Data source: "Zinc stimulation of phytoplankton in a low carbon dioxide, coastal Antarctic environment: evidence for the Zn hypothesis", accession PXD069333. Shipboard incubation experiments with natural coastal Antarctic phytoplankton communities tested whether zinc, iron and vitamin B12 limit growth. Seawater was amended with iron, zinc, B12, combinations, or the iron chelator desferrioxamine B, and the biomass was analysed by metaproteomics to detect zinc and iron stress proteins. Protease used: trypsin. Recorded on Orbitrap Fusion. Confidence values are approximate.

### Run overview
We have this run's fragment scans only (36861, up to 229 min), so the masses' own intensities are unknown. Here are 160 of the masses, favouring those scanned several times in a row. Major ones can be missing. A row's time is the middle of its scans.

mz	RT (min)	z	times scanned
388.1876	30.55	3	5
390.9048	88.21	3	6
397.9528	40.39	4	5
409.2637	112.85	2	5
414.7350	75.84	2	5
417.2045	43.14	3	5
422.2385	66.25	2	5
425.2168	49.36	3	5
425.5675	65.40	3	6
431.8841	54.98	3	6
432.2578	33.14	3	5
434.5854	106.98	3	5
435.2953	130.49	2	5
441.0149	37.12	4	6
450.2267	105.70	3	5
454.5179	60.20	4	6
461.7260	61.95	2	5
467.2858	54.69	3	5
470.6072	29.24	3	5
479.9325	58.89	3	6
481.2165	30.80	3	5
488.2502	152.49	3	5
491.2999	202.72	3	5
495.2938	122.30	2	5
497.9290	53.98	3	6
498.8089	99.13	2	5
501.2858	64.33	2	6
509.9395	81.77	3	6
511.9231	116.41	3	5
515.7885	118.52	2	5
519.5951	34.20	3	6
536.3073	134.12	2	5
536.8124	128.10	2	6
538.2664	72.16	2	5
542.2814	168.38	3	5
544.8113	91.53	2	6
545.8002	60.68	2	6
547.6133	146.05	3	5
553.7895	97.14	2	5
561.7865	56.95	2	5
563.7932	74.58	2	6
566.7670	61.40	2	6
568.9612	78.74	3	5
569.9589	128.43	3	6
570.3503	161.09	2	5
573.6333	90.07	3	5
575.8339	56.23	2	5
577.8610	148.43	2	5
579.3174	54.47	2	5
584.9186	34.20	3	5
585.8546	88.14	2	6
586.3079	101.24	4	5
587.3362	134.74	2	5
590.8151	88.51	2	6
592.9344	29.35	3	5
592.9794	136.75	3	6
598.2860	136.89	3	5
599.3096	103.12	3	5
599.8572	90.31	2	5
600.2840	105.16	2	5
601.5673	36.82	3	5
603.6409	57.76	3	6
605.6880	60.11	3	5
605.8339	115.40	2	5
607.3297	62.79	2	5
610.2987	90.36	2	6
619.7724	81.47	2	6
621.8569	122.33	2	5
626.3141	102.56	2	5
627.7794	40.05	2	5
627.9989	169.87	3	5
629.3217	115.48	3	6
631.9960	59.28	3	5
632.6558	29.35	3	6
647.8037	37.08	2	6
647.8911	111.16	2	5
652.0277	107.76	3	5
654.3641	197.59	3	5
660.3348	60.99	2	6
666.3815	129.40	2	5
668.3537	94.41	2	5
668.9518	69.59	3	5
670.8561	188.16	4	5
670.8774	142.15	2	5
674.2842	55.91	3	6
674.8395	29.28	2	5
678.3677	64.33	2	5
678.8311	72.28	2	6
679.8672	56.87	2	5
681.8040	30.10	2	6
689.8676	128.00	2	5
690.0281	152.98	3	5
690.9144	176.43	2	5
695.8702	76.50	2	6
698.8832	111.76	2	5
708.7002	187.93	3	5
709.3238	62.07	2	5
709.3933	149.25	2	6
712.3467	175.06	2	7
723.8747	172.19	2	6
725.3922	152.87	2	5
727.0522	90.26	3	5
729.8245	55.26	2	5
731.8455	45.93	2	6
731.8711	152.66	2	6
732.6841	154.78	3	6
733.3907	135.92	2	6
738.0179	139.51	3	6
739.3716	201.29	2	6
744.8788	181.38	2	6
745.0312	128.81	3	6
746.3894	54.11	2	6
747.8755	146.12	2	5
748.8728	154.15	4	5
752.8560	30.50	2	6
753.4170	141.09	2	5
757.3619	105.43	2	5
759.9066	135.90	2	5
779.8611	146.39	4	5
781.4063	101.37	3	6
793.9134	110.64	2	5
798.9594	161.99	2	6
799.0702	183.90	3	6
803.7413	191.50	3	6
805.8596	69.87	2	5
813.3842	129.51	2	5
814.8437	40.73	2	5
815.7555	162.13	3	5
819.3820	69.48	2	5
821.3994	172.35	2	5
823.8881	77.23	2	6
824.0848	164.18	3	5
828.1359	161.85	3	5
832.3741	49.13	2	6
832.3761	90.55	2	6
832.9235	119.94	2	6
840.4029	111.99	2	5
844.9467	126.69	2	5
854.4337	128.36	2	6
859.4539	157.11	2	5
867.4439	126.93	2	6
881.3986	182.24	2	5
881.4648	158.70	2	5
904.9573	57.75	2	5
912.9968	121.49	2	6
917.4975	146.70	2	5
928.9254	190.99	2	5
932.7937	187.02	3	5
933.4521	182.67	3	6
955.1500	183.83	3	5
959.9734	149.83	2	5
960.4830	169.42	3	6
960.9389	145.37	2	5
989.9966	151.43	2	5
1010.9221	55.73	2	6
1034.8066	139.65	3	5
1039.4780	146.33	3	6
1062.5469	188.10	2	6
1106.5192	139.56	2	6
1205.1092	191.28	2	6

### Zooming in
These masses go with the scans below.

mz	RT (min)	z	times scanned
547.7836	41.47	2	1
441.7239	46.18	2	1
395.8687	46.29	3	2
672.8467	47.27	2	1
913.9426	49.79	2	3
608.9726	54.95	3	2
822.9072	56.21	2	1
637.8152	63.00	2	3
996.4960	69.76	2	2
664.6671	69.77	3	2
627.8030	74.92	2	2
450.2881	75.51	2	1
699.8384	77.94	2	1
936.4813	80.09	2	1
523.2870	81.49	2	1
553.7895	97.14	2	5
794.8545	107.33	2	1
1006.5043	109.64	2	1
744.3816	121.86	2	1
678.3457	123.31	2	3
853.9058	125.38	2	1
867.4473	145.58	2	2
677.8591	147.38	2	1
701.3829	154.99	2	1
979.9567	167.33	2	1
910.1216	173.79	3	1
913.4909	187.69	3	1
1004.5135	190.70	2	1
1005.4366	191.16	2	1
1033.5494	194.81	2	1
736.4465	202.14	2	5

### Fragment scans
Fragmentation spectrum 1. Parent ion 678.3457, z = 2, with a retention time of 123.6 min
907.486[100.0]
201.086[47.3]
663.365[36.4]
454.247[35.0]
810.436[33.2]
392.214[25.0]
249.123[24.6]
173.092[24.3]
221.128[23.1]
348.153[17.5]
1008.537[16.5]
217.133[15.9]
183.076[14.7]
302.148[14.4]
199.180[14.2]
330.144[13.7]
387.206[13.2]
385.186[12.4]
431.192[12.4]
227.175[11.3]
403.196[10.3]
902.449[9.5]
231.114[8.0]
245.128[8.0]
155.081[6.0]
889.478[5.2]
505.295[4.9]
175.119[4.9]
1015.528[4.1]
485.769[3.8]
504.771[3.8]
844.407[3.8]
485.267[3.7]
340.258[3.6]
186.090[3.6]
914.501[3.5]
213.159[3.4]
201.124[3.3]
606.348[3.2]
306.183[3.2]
Peptide candidates:
1. EAFTPFGTISSAK - 99%
Interpreted peaks: {"392.214": "y_4", "505.295": "y_5", "606.348": "y_6", "663.365": "y_7", "810.436": "y_8", "907.486": "y_9", "454.247": "y_9^2+", "1008.537": "y_10", "504.771": "y_10^2+", "201.086": "b_2", "348.153": "b_3", "201.124": "y_2-NH3", "889.478": "y_9-H2O", "183.076": "b_2-H2O", "330.144": "b_3-H2O", "431.192": "b_4-H2O", "173.092": "a_2", "217.133": "int(PF-CO)", "221.128": "int(FT-CO)", "231.114": "int(FT-H2O)", "245.128": "int(PF)", "249.123": "int(FT)", "302.148": "int(PFG)", "403.196": "int(TPFG)"}

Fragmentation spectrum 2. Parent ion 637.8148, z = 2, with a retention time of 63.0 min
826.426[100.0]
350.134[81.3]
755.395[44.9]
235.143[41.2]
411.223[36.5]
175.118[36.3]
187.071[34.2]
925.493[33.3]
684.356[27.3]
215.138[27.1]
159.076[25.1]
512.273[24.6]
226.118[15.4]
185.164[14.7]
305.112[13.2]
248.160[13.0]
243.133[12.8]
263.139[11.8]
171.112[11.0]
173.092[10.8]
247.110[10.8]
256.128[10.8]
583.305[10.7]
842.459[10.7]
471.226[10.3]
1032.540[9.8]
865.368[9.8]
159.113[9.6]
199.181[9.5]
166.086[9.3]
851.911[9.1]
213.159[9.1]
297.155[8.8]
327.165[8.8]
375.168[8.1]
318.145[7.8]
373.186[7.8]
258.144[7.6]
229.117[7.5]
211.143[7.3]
Peptide candidates:
1. DAYVAATATYTK - 99%
Interpreted peaks: {"248.160": "y_2", "411.223": "y_3", "512.273": "y_4", "583.305": "y_5", "684.356": "y_6", "755.395": "y_7", "826.426": "y_8", "925.493": "y_9", "187.071": "b_2", "350.134": "b_3", "159.076": "a_2", "171.112": "int(VA)", "173.092": "int(AT)", "235.143": "int(YV-CO)", "263.139": "int(YV)"}

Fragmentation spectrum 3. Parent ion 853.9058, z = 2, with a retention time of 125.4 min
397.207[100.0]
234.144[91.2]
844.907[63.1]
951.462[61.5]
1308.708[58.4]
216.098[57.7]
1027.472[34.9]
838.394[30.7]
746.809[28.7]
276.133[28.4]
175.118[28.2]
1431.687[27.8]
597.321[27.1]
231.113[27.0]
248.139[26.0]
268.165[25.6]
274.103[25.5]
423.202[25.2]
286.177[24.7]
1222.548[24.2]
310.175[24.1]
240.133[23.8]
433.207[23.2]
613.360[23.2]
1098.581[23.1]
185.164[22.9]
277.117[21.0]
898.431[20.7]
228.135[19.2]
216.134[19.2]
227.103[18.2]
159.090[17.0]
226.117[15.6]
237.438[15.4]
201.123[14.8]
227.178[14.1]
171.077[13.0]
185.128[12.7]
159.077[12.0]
Peptide candidates:
1. QFFEKEWDTVYSK - 99%
Interpreted peaks: {"234.144": "y_2", "397.207": "y_3", "597.321": "y_5", "898.431": "y_7", "1027.472": "y_8", "1431.687": "y_11", "276.133": "b_2", "423.202": "b_3", "216.134": "y_2-H2O", "248.139": "a_2", "844.907": "precursor-H2O^2+", "201.123": "int(TV)", "277.117": "int(FE)", "159.090": "imm(W)"}

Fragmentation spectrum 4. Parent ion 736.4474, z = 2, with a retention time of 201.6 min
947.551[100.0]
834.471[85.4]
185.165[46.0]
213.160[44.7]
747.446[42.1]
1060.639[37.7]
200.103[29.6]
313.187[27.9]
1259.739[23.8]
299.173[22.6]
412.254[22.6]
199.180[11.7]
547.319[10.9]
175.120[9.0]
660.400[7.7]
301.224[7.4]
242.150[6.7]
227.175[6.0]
Peptide candidates:
1. LVAQIISSLTASLR - 80%
2. LVAQIISSITASLR - 15%
Interpreted peaks under the best match: {"175.120": "y_1", "547.319": "y_5", "660.400": "y_6", "747.446": "y_7", "834.471": "y_8", "947.551": "y_9", "1060.639": "y_10", "1259.739": "y_12", "213.160": "b_2", "412.254": "b_4", "185.165": "a_2", "199.180": "int(II-CO)", "200.103": "int(AQ)", "227.175": "int(II)", "242.150": "int(QI)", "299.173": "int(VAQ)", "313.187": "int(AQI)"}

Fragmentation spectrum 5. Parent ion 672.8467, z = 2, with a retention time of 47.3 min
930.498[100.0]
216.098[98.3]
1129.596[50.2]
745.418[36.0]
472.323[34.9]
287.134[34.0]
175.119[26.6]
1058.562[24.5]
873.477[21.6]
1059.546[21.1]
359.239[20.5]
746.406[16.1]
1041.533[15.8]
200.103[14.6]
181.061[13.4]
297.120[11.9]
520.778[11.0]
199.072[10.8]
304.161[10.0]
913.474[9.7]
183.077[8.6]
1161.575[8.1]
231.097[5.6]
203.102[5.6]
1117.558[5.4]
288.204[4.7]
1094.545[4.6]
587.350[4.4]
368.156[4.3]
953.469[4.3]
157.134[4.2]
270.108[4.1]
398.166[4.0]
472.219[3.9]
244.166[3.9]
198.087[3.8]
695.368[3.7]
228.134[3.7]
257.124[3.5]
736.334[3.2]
Peptide candidates:
1. SQAQGQASDIAIR - 99%
Interpreted peaks: {"175.119": "y_1", "288.204": "y_2", "359.239": "y_3", "472.323": "y_4", "587.350": "y_5", "745.418": "y_7", "873.477": "y_8", "930.498": "y_9", "1058.562": "y_10", "1129.596": "y_11", "216.098": "b_2", "287.134": "b_3", "472.219": "b_5", "913.474": "y_9-NH3", "1041.533": "y_10-NH3", "520.778": "y_10-H2O^2+", "198.087": "b_2-H2O", "199.072": "b_2-NH3", "270.108": "b_3-NH3", "398.166": "b_4-NH3", "200.103": "int(QA)", "257.124": "int(AQG)"}

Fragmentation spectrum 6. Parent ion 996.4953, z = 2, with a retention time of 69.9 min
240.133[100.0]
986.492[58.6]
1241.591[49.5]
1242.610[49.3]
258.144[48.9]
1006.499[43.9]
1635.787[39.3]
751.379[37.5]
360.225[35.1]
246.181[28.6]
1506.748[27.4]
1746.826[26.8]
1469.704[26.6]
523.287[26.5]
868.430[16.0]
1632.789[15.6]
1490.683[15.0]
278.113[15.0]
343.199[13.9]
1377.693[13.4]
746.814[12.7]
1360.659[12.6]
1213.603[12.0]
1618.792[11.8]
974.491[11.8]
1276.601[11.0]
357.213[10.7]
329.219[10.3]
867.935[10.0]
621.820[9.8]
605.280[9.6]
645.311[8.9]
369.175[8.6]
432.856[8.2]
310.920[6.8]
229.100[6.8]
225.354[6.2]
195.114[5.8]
Peptide candidates:
1. GTVVEETNRPGTPMYNVK - 99%
Interpreted peaks: {"246.181": "y_2", "360.225": "y_3", "523.287": "y_4", "751.379": "y_6", "1006.499": "y_9", "1377.693": "y_12", "1506.748": "y_13", "1635.787": "y_14", "867.935": "y_15^2+", "258.144": "b_3", "357.213": "b_4", "986.492": "b_9", "1241.591": "b_12", "1469.704": "b_14", "1632.789": "b_15", "1746.826": "b_16", "343.199": "y_3-NH3", "1360.659": "y_12-NH3", "240.133": "b_3-H2O", "329.219": "a_4", "229.100": "int(PM)", "278.113": "int(YN)", "605.280": "int(PMYNV)", "868.430": "y_15^2+ isotope"}

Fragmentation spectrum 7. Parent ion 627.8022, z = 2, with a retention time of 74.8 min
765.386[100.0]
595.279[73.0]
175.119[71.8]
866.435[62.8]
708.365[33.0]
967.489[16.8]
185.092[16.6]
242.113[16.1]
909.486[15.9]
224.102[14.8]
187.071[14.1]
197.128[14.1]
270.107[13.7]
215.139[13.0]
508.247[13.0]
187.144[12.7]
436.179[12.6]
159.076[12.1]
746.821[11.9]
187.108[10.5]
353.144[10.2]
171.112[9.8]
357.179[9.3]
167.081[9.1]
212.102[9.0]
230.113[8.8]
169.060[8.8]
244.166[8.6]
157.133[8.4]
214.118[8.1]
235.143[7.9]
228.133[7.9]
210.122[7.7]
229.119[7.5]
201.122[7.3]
Peptide candidates: not identified

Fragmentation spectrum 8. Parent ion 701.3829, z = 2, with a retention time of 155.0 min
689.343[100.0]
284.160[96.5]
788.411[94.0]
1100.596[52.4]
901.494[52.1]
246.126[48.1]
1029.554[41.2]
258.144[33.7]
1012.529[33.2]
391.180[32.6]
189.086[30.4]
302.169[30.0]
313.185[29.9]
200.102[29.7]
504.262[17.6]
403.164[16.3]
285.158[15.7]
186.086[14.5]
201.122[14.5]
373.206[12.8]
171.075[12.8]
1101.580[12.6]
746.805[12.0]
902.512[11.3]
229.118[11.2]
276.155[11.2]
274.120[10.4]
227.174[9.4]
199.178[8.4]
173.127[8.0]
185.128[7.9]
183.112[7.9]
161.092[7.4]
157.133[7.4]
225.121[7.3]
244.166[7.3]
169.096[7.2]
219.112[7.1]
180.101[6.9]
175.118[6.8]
Peptide candidates: unknown

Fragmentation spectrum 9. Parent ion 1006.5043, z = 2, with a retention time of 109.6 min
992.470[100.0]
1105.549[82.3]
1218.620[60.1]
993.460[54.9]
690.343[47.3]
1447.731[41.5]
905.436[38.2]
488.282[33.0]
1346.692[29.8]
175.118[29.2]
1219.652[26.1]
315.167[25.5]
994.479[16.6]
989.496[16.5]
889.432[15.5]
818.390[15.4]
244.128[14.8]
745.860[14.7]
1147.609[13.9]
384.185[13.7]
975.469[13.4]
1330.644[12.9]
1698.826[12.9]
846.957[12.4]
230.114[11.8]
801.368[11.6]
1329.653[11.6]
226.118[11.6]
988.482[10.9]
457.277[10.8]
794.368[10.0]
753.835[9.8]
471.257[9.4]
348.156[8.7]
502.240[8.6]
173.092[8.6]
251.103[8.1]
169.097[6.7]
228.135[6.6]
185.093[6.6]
Peptide candidates:
1. AAATSYTQLLSSQSDNNIK - 95%
Interpreted peaks: {"488.282": "y_4", "690.343": "y_6", "905.436": "y_8", "992.470": "y_9", "1105.549": "y_10", "1346.692": "y_12", "1447.731": "y_13", "315.167": "b_4", "794.368": "b_8", "471.257": "y_4-NH3", "801.368": "y_7-NH3", "1329.653": "y_12-NH3", "384.185": "b_5-H2O", "173.092": "int(AT)", "226.118": "int(AAT-H2O)", "228.135": "int(NI)", "230.114": "int(TQ)", "244.128": "int(AAT)", "251.103": "int(SY)"}

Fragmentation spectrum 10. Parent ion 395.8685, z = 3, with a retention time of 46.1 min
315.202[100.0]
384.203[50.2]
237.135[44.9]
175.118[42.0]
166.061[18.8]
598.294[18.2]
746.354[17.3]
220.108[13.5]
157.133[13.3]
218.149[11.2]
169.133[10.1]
Peptide candidates:
1. VHFVDASDPAK - 99%
Interpreted peaks: {"218.149": "y_2", "315.202": "y_3", "237.135": "b_2", "384.203": "b_3", "598.294": "b_5"}

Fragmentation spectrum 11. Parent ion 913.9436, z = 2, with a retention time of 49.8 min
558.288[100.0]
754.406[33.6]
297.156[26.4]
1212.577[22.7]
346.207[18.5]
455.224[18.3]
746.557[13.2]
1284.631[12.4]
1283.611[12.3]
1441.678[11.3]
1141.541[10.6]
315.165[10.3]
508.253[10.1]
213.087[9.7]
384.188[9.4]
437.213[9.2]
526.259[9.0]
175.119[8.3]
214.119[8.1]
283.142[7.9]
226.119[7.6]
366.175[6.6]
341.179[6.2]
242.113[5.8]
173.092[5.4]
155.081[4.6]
Peptide candidates:
1. AAATASAAAEEEPVPDAQK - 99%
Interpreted peaks: {"346.207": "y_3", "558.288": "y_5", "754.406": "y_7", "1141.541": "y_10", "1212.577": "y_11", "1283.611": "y_12", "1441.678": "y_14", "214.119": "b_3", "315.165": "b_4", "297.156": "b_4-H2O", "455.224": "b_6-H2O", "526.259": "b_7-H2O", "155.081": "int(AT-H2O)", "173.092": "int(AT)", "213.087": "int(PD)"}

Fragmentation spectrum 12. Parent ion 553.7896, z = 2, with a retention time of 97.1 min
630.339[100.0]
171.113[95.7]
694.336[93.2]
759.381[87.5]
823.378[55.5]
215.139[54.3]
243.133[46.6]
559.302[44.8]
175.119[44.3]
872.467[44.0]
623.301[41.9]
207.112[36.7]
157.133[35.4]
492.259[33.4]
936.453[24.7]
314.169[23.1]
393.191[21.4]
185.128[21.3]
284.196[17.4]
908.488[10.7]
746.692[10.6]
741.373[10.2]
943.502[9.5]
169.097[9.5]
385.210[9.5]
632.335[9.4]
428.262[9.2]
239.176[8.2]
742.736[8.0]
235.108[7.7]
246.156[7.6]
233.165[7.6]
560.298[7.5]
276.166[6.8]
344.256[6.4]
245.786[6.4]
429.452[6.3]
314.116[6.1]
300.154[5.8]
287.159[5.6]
Peptide candidates:
1. VALECM(ox)VVAR - 98%
Interpreted peaks: {"175.119": "y_1", "246.156": "y_2", "694.336": "y_6", "823.378": "y_7", "936.453": "y_8", "171.113": "b_2", "284.196": "b_3", "630.339": "y_6-CH4SO", "759.381": "y_7-CH4SO", "872.467": "y_8-CH4SO", "943.502": "y_9-CH4SO", "314.169": "int(ALE)"}

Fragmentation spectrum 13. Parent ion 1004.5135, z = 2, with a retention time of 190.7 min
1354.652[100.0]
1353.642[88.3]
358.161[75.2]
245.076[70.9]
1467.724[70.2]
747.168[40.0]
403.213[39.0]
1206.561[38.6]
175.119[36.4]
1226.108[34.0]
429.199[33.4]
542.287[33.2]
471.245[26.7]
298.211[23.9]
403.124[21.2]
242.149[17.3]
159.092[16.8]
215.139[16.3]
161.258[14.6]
Peptide candidates:
1. DELIAIFTANSTSLEPMR - 90%
Interpreted peaks: {"175.119": "y_1", "403.213": "y_3", "1353.642": "y_12", "245.076": "b_2", "358.161": "b_3", "471.245": "b_4", "542.287": "b_5", "298.211": "int(LIA)", "1354.652": "y_12 isotope"}

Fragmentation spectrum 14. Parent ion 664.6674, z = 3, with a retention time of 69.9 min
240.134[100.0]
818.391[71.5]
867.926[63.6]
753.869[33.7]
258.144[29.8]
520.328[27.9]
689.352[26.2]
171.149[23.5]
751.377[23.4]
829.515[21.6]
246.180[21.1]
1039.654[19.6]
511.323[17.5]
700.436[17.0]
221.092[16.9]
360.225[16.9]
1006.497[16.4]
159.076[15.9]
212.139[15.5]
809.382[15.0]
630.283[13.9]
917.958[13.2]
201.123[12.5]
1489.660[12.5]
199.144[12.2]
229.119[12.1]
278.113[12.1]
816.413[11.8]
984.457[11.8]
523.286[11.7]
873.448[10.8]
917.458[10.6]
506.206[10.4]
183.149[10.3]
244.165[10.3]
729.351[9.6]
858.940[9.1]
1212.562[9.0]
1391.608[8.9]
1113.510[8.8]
The same neutral mass as scan 6, in a different charge state and at about the same time. Recurring here: scan 6's b_3, y_2, y_3, y_4, y_6, y_9 and y_15^2+.
Peptide candidates:
1. GTVVEETNRPGTPMYNVK - 99%
Interpreted peaks: {"246.180": "y_2", "360.225": "y_3", "523.286": "y_4", "751.377": "y_6", "1006.497": "y_9", "689.352": "y_12^2+", "753.869": "y_13^2+", "818.391": "y_14^2+", "867.926": "y_15^2+", "917.458": "y_16^2+", "159.076": "b_2", "258.144": "b_3", "809.382": "y_14-H2O^2+", "240.134": "b_3-H2O", "171.149": "int(VV-CO)", "199.144": "int(VV)", "201.123": "int(TV)", "229.119": "int(VE)", "278.113": "int(YN)", "506.206": "int(PMYN)", "917.958": "y_16^2+ isotope"}

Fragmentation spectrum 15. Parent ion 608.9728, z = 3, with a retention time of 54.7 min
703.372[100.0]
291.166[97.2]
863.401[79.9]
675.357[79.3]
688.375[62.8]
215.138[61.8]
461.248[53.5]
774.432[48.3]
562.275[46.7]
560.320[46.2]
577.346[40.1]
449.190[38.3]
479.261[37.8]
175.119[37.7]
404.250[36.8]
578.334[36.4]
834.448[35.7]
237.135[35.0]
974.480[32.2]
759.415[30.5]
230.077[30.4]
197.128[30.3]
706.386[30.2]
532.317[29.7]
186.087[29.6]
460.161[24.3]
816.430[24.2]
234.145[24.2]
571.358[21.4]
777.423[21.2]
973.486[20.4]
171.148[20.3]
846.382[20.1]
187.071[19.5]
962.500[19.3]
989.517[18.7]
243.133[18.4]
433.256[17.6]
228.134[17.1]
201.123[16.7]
Peptide candidates:
1. EIVHVQAGQC(cam)GNQIGSK - 99%
Interpreted peaks: {"234.145": "y_2", "291.166": "y_3", "404.250": "y_4", "703.372": "y_7", "863.401": "y_8", "243.133": "b_2", "479.261": "b_4", "578.334": "b_5", "706.386": "b_6", "777.423": "b_7", "834.448": "b_8", "962.500": "b_9", "846.382": "y_8-NH3", "461.248": "b_4-H2O", "560.320": "b_5-H2O", "688.375": "b_6-H2O", "759.415": "b_7-H2O", "816.430": "b_8-H2O", "215.138": "a_2", "186.087": "int(GQ)", "228.134": "int(VQ)", "237.135": "int(VH)", "460.161": "int(QC(cam)GN)"}

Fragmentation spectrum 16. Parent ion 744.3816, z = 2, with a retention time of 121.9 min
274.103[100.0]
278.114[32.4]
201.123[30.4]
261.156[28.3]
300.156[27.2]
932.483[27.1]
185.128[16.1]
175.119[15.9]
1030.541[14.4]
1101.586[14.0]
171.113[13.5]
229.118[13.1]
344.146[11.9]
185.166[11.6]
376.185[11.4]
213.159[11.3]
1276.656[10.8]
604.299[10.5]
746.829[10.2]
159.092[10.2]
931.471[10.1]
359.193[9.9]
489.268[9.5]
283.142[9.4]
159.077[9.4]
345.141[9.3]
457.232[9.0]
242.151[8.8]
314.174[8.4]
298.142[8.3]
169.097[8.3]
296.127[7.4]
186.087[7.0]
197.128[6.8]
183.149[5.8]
Peptide candidates:
1. TGDIAVVDIDIDNK - 99%
Interpreted peaks: {"261.156": "y_2", "376.185": "y_3", "489.268": "y_4", "604.299": "y_5", "931.471": "y_8", "1030.541": "y_9", "1101.586": "y_10", "159.077": "b_2", "274.103": "b_3", "457.232": "y_8-H2O^2+", "300.156": "int(DIA)", "314.174": "int(VVD)", "344.146": "int(DID)"}

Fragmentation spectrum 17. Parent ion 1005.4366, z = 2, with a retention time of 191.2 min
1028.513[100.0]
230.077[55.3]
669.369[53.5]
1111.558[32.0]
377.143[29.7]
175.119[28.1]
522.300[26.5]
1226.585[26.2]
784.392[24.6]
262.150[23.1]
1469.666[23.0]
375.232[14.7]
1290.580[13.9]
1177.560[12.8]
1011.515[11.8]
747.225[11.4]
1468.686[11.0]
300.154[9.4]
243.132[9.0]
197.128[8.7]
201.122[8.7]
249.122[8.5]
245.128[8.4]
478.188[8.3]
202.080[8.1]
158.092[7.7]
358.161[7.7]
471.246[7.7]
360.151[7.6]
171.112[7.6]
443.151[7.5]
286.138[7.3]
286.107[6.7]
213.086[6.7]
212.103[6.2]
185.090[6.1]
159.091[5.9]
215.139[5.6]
Peptide candidates:
1. NDYTGNADMPFDFFLSR - 99%
Interpreted peaks: {"175.119": "y_1", "262.150": "y_2", "375.232": "y_3", "522.300": "y_4", "669.369": "y_5", "784.392": "y_6", "1028.513": "y_8", "230.077": "b_2", "158.092": "y_1-NH3", "245.128": "y_2-NH3", "202.080": "a_2", "201.122": "int(LS)", "360.151": "int(PFD)"}

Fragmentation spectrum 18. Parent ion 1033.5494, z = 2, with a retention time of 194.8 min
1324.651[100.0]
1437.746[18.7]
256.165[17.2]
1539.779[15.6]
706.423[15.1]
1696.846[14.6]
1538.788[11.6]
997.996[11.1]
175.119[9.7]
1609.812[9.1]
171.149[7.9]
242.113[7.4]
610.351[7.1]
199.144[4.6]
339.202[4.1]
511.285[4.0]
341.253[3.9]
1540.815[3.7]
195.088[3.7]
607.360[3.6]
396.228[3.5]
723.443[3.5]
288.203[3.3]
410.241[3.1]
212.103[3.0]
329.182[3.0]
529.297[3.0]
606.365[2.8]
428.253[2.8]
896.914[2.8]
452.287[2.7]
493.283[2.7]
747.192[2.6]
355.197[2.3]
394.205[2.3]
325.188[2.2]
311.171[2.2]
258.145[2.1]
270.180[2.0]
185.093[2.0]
Peptide candidates:
1. VVGLSATLPNYEDVATFLR selected as M+1 - 99%
Interpreted peaks: {"175.119": "y_1", "288.203": "y_2", "607.360": "y_5", "706.423": "y_6", "1324.651": "y_11", "1437.746": "y_12", "1538.788": "y_13", "1609.812": "y_14", "1696.846": "y_15", "199.144": "b_2", "256.165": "b_3", "610.351": "b_7-H2O", "723.443": "b_8-H2O", "171.149": "a_2", "212.103": "int(PN)", "258.145": "int(GLS)", "270.180": "int(VGL)", "325.188": "int(LPN)", "329.182": "int(GLSA)", "1539.779": "y_13 isotope"}

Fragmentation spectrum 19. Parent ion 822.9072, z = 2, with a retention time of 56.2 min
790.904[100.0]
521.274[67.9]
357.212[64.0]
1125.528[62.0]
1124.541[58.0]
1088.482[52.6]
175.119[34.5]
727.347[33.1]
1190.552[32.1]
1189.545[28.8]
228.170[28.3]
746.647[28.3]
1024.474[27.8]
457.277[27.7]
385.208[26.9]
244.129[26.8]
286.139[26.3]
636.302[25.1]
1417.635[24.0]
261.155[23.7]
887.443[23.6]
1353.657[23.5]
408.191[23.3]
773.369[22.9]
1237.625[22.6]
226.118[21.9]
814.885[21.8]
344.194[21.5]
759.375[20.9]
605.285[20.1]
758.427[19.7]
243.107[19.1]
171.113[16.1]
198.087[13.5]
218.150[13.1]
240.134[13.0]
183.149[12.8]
Peptide candidates:
1. VKEVTHEWDLM(ox)NK - 99%
Interpreted peaks: {"261.155": "y_2", "408.191": "y_3", "521.274": "y_4", "636.302": "y_5", "1088.482": "y_8", "1189.545": "y_9", "1417.635": "y_11", "773.369": "y_12^2+", "228.170": "b_2", "357.212": "b_3", "1124.541": "b_9", "1237.625": "b_10", "244.129": "y_2-NH3", "344.194": "y_3-CH4SO", "457.277": "y_4-CH4SO", "1125.528": "y_9-CH4SO", "790.904": "precursor-CH4SO^2+", "1190.552": "y_9 isotope"}

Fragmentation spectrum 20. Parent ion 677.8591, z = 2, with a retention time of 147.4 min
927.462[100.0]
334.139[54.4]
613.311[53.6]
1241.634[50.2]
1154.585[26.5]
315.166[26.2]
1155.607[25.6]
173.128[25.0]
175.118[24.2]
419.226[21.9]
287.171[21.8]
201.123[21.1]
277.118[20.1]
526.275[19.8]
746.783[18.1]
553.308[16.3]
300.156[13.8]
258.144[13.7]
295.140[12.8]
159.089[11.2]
Peptide candidates:
1. ISGGISNLSFGFR - 99%
Interpreted peaks: {"175.118": "y_1", "526.275": "y_4", "613.311": "y_5", "927.462": "y_8", "1154.585": "y_11", "1241.634": "y_12", "201.123": "b_2", "258.144": "b_3", "315.166": "b_4", "173.128": "a_2", "287.171": "a_4"}

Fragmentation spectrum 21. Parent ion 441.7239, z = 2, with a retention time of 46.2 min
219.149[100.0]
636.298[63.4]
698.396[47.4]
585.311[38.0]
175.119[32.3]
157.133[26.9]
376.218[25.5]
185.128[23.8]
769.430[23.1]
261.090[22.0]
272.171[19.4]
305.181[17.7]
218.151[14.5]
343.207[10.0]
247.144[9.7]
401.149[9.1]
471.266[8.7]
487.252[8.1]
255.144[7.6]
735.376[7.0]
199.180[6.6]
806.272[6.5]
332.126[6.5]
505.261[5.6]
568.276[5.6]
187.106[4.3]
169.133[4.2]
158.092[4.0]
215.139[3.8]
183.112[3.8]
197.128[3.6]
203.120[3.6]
Peptide candidates:
1. FVMEASAK - 99%
Interpreted peaks: {"218.151": "y_2", "305.181": "y_3", "376.218": "y_4", "505.261": "y_5", "636.298": "y_6", "735.376": "y_7", "247.144": "b_2", "487.252": "y_5-H2O", "219.149": "a_2", "261.090": "int(ME)", "332.126": "int(MEA)"}

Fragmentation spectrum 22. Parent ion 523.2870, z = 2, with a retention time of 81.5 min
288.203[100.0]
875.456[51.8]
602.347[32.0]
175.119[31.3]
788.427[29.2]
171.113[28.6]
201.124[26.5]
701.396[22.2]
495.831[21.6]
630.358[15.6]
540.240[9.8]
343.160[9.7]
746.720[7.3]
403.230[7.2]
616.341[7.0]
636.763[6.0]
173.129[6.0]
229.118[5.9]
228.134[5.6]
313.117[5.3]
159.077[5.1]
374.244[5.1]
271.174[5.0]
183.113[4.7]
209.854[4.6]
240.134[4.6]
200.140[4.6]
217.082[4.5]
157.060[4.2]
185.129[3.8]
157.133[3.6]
Peptide candidates:
1. GLSSANLDIR - 99%
Interpreted peaks: {"175.119": "y_1", "288.203": "y_2", "403.230": "y_3", "630.358": "y_5", "701.396": "y_6", "788.427": "y_7", "875.456": "y_8", "171.113": "b_2", "271.174": "y_2-NH3", "240.134": "b_3-H2O", "159.077": "int(SA)", "173.129": "int(LS-CO)", "183.113": "int(LS-H2O)", "200.140": "int(NL-CO)", "201.124": "int(LS)", "228.134": "int(NL)", "229.118": "int(LD)", "343.160": "int(NLD)"}

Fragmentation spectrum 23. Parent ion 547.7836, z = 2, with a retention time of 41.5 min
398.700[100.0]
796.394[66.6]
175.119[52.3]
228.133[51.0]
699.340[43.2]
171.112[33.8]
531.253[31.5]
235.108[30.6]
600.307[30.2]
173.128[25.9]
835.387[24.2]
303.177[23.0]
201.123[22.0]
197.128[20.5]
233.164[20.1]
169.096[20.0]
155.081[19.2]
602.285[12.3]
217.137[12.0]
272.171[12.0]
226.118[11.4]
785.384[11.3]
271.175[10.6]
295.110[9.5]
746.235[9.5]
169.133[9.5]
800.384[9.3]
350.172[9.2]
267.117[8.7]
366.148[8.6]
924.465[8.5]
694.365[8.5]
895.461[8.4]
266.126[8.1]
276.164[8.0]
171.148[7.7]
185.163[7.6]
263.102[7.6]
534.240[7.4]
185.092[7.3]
Peptide candidates:
1. GLGAPPAPGSDR - 98%
Interpreted peaks: {"175.119": "y_1", "531.253": "y_5", "602.285": "y_6", "699.340": "y_7", "350.172": "y_7^2+", "796.394": "y_8", "398.700": "y_8^2+", "171.112": "b_2", "228.133": "b_3", "155.081": "int(PG)", "169.096": "int(AP)", "226.118": "int(GAP)"}

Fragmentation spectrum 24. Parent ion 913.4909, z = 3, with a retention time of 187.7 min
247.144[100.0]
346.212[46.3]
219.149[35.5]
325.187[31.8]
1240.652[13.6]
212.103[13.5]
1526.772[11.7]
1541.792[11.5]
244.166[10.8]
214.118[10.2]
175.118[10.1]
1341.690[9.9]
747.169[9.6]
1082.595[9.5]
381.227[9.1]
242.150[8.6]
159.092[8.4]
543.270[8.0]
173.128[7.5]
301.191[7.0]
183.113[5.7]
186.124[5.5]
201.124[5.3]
Peptide candidates:
1. VFVLPNLLTAEEATSADSSVVTLHPK - 90%
Interpreted peaks: {"244.166": "y_2", "381.227": "y_3", "1082.595": "y_10", "1240.652": "y_12", "1341.690": "y_13", "1541.792": "y_15", "247.144": "b_2", "346.212": "b_3", "219.149": "a_2", "173.128": "int(VT-CO)", "183.113": "int(VT-H2O)", "201.124": "int(VT)", "212.103": "int(PN)", "325.187": "int(LPN)"}

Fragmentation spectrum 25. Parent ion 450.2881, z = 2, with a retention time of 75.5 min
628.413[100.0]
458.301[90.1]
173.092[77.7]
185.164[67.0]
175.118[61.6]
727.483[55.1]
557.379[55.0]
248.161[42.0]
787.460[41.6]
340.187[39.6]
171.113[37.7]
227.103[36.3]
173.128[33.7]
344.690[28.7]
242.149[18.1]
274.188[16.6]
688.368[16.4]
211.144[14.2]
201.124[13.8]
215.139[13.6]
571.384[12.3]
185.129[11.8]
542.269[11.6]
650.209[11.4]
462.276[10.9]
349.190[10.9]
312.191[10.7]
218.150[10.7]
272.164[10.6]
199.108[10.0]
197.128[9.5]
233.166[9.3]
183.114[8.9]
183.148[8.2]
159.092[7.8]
Peptide candidates:
1. TAVAVALVR - 99%
Interpreted peaks: {"175.118": "y_1", "274.188": "y_2", "458.301": "y_4", "557.379": "y_5", "628.413": "y_6", "727.483": "y_7", "173.092": "b_2", "272.164": "b_3", "171.113": "int(AV)", "185.129": "int(AL)", "242.149": "int(AVA)"}

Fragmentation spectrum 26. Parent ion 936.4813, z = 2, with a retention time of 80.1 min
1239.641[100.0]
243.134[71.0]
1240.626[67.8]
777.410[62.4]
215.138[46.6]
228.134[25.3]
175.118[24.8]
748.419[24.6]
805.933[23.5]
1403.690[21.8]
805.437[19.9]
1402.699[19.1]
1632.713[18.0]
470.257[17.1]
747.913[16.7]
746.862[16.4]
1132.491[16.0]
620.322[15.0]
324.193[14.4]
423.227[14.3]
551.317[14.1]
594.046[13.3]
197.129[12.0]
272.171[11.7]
Peptide candidates:
1. ELVQYPVEHPEKFEK - 90%
Interpreted peaks: {"423.227": "y_3", "551.317": "y_4", "777.410": "y_6", "1239.641": "y_10", "620.322": "y_10^2+", "1402.699": "y_11", "243.134": "b_2", "470.257": "b_4", "324.193": "b_3-H2O", "215.138": "a_2", "197.129": "int(PV)", "228.134": "int(VQ)", "1403.690": "y_11 isotope"}

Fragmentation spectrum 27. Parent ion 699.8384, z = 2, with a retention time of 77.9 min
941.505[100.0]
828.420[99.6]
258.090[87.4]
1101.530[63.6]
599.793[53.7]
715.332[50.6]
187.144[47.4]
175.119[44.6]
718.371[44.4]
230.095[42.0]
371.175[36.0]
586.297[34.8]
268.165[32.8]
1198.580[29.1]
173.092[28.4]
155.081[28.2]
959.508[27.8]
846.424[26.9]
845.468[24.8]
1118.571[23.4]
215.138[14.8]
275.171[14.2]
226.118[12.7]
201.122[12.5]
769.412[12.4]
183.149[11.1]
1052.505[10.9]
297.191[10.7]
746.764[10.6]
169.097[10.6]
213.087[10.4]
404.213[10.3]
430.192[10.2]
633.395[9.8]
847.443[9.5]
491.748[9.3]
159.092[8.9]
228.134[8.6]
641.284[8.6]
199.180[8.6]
Peptide candidates:
1. EAPC(cam)LLERPDAQ - 99%
Interpreted peaks: {"430.192": "y_4", "586.297": "y_5", "715.332": "y_6", "828.420": "y_7", "941.505": "y_8", "1101.530": "y_9", "1198.580": "y_10", "599.793": "y_10^2+", "173.092": "a_2", "169.097": "int(AP)", "213.087": "int(PD)", "230.095": "int(PC(cam)-CO)", "258.090": "int(PC(cam))", "371.175": "int(PC(cam)L)"}

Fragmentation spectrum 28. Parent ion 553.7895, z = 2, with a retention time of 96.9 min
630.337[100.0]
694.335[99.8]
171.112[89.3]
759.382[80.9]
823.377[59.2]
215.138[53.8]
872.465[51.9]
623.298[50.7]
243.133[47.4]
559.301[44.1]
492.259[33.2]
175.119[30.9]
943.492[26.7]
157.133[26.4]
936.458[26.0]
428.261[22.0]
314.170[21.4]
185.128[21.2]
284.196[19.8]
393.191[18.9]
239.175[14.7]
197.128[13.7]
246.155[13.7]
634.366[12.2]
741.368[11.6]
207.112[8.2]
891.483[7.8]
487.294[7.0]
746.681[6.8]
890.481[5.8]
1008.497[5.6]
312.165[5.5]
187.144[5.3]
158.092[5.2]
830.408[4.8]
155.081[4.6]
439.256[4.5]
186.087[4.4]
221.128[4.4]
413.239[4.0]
The same precursor as scan 12 and at about the same time. Shared peaks include scan 12's b_2, b_3, y_1, y_2, y_6, y_7 and y_8.
Peptide candidates:
1. VALECM(ox)VVAR - 98%
Interpreted peaks: {"175.119": "y_1", "246.155": "y_2", "694.335": "y_6", "823.377": "y_7", "936.458": "y_8", "171.112": "b_2", "284.196": "b_3", "413.239": "b_4", "158.092": "y_1-NH3", "630.337": "y_6-CH4SO", "759.382": "y_7-CH4SO", "872.465": "y_8-CH4SO", "314.170": "int(ALE)"}

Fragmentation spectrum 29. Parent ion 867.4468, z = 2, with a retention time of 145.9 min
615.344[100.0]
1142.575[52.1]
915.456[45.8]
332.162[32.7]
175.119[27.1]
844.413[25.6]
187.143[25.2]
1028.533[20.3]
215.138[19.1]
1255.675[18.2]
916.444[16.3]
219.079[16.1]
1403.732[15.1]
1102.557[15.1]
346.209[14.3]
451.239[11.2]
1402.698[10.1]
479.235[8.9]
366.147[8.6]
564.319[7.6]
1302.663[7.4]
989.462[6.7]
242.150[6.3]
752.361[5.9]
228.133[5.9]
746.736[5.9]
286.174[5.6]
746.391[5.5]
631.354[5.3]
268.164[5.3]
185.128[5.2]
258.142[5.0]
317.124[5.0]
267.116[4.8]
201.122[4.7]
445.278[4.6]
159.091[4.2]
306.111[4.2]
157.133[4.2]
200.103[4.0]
Peptide candidates:
1. LAM(ox)FLNLANDPTIER - 99%
Interpreted peaks: {"175.119": "y_1", "615.344": "y_5", "844.413": "y_7", "915.456": "y_8", "1028.533": "y_9", "1142.575": "y_10", "1255.675": "y_11", "185.128": "b_2", "332.162": "b_3", "479.235": "b_4", "268.164": "b_3-CH4SO", "157.133": "a_2", "451.239": "a_4", "187.143": "int(TI-CO)", "215.138": "int(TI)", "219.079": "int(AM(ox))", "228.133": "int(LN)", "366.147": "int(AM(ox)F)"}

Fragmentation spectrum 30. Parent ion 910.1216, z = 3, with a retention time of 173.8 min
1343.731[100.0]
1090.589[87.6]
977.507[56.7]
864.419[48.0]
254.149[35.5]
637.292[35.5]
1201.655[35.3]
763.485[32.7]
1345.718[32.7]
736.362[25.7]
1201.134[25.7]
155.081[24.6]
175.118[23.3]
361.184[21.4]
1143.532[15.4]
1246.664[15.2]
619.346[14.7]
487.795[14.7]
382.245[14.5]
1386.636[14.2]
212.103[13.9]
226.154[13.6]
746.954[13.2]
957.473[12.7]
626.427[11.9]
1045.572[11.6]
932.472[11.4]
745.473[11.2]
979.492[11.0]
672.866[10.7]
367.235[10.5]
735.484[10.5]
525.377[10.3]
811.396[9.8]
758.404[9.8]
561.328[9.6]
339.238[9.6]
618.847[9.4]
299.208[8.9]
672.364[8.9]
Peptide candidates:
1. KTQTFSTYADNQPGVLIQVFEGER - 90%
Interpreted peaks: {"175.118": "y_1", "361.184": "y_3", "637.292": "y_5", "736.362": "y_6", "864.419": "y_7", "977.507": "y_8", "1090.589": "y_9", "1246.664": "y_11", "1343.731": "y_12", "672.364": "y_12^2+", "957.473": "b_8", "1143.532": "b_10", "155.081": "int(PG)", "254.149": "int(PGV)", "367.235": "int(PGVL)", "672.866": "y_12^2+ isotope"}

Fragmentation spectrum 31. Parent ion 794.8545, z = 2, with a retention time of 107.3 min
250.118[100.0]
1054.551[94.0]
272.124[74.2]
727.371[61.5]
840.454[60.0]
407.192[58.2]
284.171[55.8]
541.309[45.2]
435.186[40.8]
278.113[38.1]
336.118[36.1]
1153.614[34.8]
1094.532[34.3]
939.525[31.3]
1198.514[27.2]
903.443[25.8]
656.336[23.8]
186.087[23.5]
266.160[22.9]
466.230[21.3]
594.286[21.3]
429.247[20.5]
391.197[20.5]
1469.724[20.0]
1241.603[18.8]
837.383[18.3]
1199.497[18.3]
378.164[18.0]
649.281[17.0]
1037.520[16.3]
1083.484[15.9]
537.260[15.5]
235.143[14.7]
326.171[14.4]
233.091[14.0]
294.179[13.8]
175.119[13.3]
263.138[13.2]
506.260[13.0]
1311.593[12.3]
Peptide candidates:
1. NYINDGGNFGAGFDK - 90%
Interpreted peaks: {"466.230": "y_4", "537.260": "y_5", "594.286": "y_6", "1198.514": "y_12", "1311.593": "y_13", "278.113": "b_2", "391.197": "b_3", "837.383": "y_8-H2O", "250.118": "a_2", "186.087": "int(GAG)"}

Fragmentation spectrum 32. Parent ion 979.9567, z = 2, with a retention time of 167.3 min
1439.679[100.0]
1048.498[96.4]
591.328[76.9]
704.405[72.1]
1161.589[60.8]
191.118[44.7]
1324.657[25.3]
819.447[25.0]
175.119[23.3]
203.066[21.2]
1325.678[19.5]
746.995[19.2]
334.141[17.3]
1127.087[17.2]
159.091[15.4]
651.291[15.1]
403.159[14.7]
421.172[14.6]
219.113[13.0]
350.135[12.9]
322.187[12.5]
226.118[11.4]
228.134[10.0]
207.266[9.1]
Peptide candidates:
1. AFDSVDYINDDLPTAFR - 99%
Interpreted peaks: {"175.119": "y_1", "322.187": "y_2", "591.328": "y_5", "704.405": "y_6", "819.447": "y_7", "1048.498": "y_9", "1161.589": "y_10", "1324.657": "y_11", "1439.679": "y_12", "219.113": "b_2", "334.141": "b_3", "421.172": "b_4", "403.159": "b_4-H2O", "191.118": "a_2", "203.066": "int(DS)", "228.134": "int(IN)", "350.135": "int(FDS)"}

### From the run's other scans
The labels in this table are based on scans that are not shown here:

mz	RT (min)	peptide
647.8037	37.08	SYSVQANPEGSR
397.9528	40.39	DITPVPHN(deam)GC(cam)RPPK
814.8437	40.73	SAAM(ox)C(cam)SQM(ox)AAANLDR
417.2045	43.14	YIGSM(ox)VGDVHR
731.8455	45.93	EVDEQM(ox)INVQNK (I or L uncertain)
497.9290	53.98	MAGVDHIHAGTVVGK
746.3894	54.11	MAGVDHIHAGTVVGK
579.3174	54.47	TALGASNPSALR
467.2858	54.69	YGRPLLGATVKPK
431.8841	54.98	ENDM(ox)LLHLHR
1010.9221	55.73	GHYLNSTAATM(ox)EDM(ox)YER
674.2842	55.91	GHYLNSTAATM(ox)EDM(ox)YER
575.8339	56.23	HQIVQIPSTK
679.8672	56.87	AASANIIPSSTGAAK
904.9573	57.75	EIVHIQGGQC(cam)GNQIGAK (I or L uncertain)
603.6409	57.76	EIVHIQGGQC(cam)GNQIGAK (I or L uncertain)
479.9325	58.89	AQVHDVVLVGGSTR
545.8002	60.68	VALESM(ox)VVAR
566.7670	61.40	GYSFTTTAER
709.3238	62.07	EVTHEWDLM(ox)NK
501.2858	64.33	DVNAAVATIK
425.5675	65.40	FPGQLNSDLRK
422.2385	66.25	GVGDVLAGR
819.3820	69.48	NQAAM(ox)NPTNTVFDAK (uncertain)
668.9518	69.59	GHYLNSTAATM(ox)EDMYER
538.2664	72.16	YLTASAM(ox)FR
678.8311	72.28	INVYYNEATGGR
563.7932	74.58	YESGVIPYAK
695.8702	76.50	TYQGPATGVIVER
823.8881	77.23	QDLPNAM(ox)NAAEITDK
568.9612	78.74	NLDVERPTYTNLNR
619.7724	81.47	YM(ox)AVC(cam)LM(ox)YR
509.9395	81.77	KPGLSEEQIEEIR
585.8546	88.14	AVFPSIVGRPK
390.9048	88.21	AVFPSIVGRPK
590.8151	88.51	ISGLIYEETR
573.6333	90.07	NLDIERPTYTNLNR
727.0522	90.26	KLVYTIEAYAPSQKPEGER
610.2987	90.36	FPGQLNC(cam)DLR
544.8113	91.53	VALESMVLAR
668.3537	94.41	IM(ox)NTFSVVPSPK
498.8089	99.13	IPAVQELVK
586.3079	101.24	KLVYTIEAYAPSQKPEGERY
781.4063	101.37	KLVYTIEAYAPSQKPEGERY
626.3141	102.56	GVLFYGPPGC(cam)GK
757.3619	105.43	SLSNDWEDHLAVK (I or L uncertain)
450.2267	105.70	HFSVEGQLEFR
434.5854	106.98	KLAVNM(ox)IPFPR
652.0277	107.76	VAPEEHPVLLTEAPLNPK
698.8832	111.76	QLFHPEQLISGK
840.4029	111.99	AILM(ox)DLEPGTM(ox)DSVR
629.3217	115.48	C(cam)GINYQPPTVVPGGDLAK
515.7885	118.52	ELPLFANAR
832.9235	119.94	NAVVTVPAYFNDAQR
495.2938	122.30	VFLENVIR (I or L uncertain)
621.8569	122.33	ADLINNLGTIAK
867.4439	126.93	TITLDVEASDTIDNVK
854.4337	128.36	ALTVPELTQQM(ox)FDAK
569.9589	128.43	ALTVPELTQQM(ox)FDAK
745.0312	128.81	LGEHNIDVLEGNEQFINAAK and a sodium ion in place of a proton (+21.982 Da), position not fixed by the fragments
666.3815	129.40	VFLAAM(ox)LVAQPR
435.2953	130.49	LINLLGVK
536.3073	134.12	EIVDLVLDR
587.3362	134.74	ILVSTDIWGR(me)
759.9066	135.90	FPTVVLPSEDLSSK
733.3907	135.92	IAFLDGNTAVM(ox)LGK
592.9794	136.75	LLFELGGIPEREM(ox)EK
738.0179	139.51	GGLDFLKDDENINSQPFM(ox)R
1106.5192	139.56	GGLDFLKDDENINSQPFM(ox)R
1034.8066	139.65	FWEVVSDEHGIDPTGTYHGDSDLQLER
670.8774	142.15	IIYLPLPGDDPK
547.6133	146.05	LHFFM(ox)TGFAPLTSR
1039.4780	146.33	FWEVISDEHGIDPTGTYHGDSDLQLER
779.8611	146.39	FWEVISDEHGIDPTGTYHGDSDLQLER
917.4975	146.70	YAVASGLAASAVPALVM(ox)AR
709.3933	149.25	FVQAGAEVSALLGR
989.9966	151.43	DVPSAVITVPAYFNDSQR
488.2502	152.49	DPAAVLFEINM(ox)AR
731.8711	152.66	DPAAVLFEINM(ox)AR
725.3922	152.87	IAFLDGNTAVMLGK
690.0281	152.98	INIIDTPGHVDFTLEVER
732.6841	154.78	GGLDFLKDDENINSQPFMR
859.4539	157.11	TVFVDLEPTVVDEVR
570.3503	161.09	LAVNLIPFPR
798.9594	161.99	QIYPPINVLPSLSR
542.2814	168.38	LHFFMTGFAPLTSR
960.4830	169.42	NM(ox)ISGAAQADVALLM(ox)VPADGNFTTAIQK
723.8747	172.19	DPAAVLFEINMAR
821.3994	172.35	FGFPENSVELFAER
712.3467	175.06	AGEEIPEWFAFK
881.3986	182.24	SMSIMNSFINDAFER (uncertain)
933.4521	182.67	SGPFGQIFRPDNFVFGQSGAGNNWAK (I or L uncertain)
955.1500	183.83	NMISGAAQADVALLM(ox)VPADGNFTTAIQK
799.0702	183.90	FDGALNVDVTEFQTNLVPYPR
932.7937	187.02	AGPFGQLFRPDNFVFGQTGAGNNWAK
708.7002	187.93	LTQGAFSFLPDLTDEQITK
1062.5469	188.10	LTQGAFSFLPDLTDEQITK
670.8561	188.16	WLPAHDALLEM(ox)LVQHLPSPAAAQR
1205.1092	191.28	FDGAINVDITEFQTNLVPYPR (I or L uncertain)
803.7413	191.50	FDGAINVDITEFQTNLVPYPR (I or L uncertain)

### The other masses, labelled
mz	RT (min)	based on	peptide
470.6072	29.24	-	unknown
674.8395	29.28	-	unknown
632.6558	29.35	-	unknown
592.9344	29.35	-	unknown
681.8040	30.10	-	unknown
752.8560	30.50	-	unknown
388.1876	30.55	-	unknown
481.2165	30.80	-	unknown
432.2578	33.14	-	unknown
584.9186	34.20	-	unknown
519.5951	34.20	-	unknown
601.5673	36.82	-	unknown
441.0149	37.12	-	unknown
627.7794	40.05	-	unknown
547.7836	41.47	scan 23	GLGAPPAPGSDR
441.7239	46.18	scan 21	FVMEASAK
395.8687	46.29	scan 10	VHFVDASDPAK
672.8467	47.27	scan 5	SQAQGQASDIAIR
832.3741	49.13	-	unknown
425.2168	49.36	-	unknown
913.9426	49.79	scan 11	AAATASAAAEEEPVPDAQK
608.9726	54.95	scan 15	EIVHVQAGQC(cam)GNQIGSK
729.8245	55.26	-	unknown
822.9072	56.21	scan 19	VKEVTHEWDLM(ox)NK
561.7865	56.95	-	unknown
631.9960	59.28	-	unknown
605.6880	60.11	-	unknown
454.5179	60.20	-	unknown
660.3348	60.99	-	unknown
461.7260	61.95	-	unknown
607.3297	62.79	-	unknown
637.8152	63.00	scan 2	DAYVAATATYTK
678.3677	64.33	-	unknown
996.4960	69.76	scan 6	GTVVEETNRPGTPMYNVK
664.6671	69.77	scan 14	GTVVEETNRPGTPMYNVK
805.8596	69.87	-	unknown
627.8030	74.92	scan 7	unknown
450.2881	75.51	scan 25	TAVAVALVR
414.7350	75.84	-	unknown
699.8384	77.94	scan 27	EAPC(cam)LLERPDAQ
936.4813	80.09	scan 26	ELVQYPVEHPEKFEK
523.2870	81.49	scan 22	GLSSANLDIR
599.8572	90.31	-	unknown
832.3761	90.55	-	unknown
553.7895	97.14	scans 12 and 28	VALECM(ox)VVAR
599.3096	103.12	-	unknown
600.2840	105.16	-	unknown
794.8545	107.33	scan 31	NYINDGGNFGAGFDK
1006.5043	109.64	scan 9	AAATSYTQLLSSQSDNNIK
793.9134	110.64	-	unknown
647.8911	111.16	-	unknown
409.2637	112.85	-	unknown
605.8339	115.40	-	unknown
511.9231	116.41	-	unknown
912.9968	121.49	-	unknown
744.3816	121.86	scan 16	TGDIAVVDIDIDNK
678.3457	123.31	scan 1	EAFTPFGTISSAK
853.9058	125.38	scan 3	QFFEKEWDTVYSK
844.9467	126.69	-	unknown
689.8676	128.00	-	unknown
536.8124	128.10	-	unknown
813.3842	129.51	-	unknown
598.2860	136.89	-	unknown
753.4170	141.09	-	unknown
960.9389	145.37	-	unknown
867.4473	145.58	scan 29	LAM(ox)FLNLANDPTIER
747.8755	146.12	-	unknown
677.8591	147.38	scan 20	ISGGISNLSFGFR
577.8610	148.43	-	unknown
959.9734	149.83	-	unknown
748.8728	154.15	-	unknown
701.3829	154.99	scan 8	unknown
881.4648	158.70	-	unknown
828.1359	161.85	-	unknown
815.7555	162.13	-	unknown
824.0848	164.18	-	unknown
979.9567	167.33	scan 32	AFDSVDYINDDLPTAFR
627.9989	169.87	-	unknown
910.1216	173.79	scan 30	KTQTFSTYADNQPGVLIQVFEGER
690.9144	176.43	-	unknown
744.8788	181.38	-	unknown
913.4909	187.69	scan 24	VFVLPNLLTAEEATSADSSVVTLHPK
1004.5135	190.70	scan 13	DELIAIFTANSTSLEPMR
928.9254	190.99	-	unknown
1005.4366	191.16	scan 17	NDYTGNADMPFDFFLSR
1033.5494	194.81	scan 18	VVGLSATLPNYEDVATFLR selected as M+1
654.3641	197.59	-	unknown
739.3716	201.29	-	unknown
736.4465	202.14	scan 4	LVAQIISSLTASLR (I or L uncertain)
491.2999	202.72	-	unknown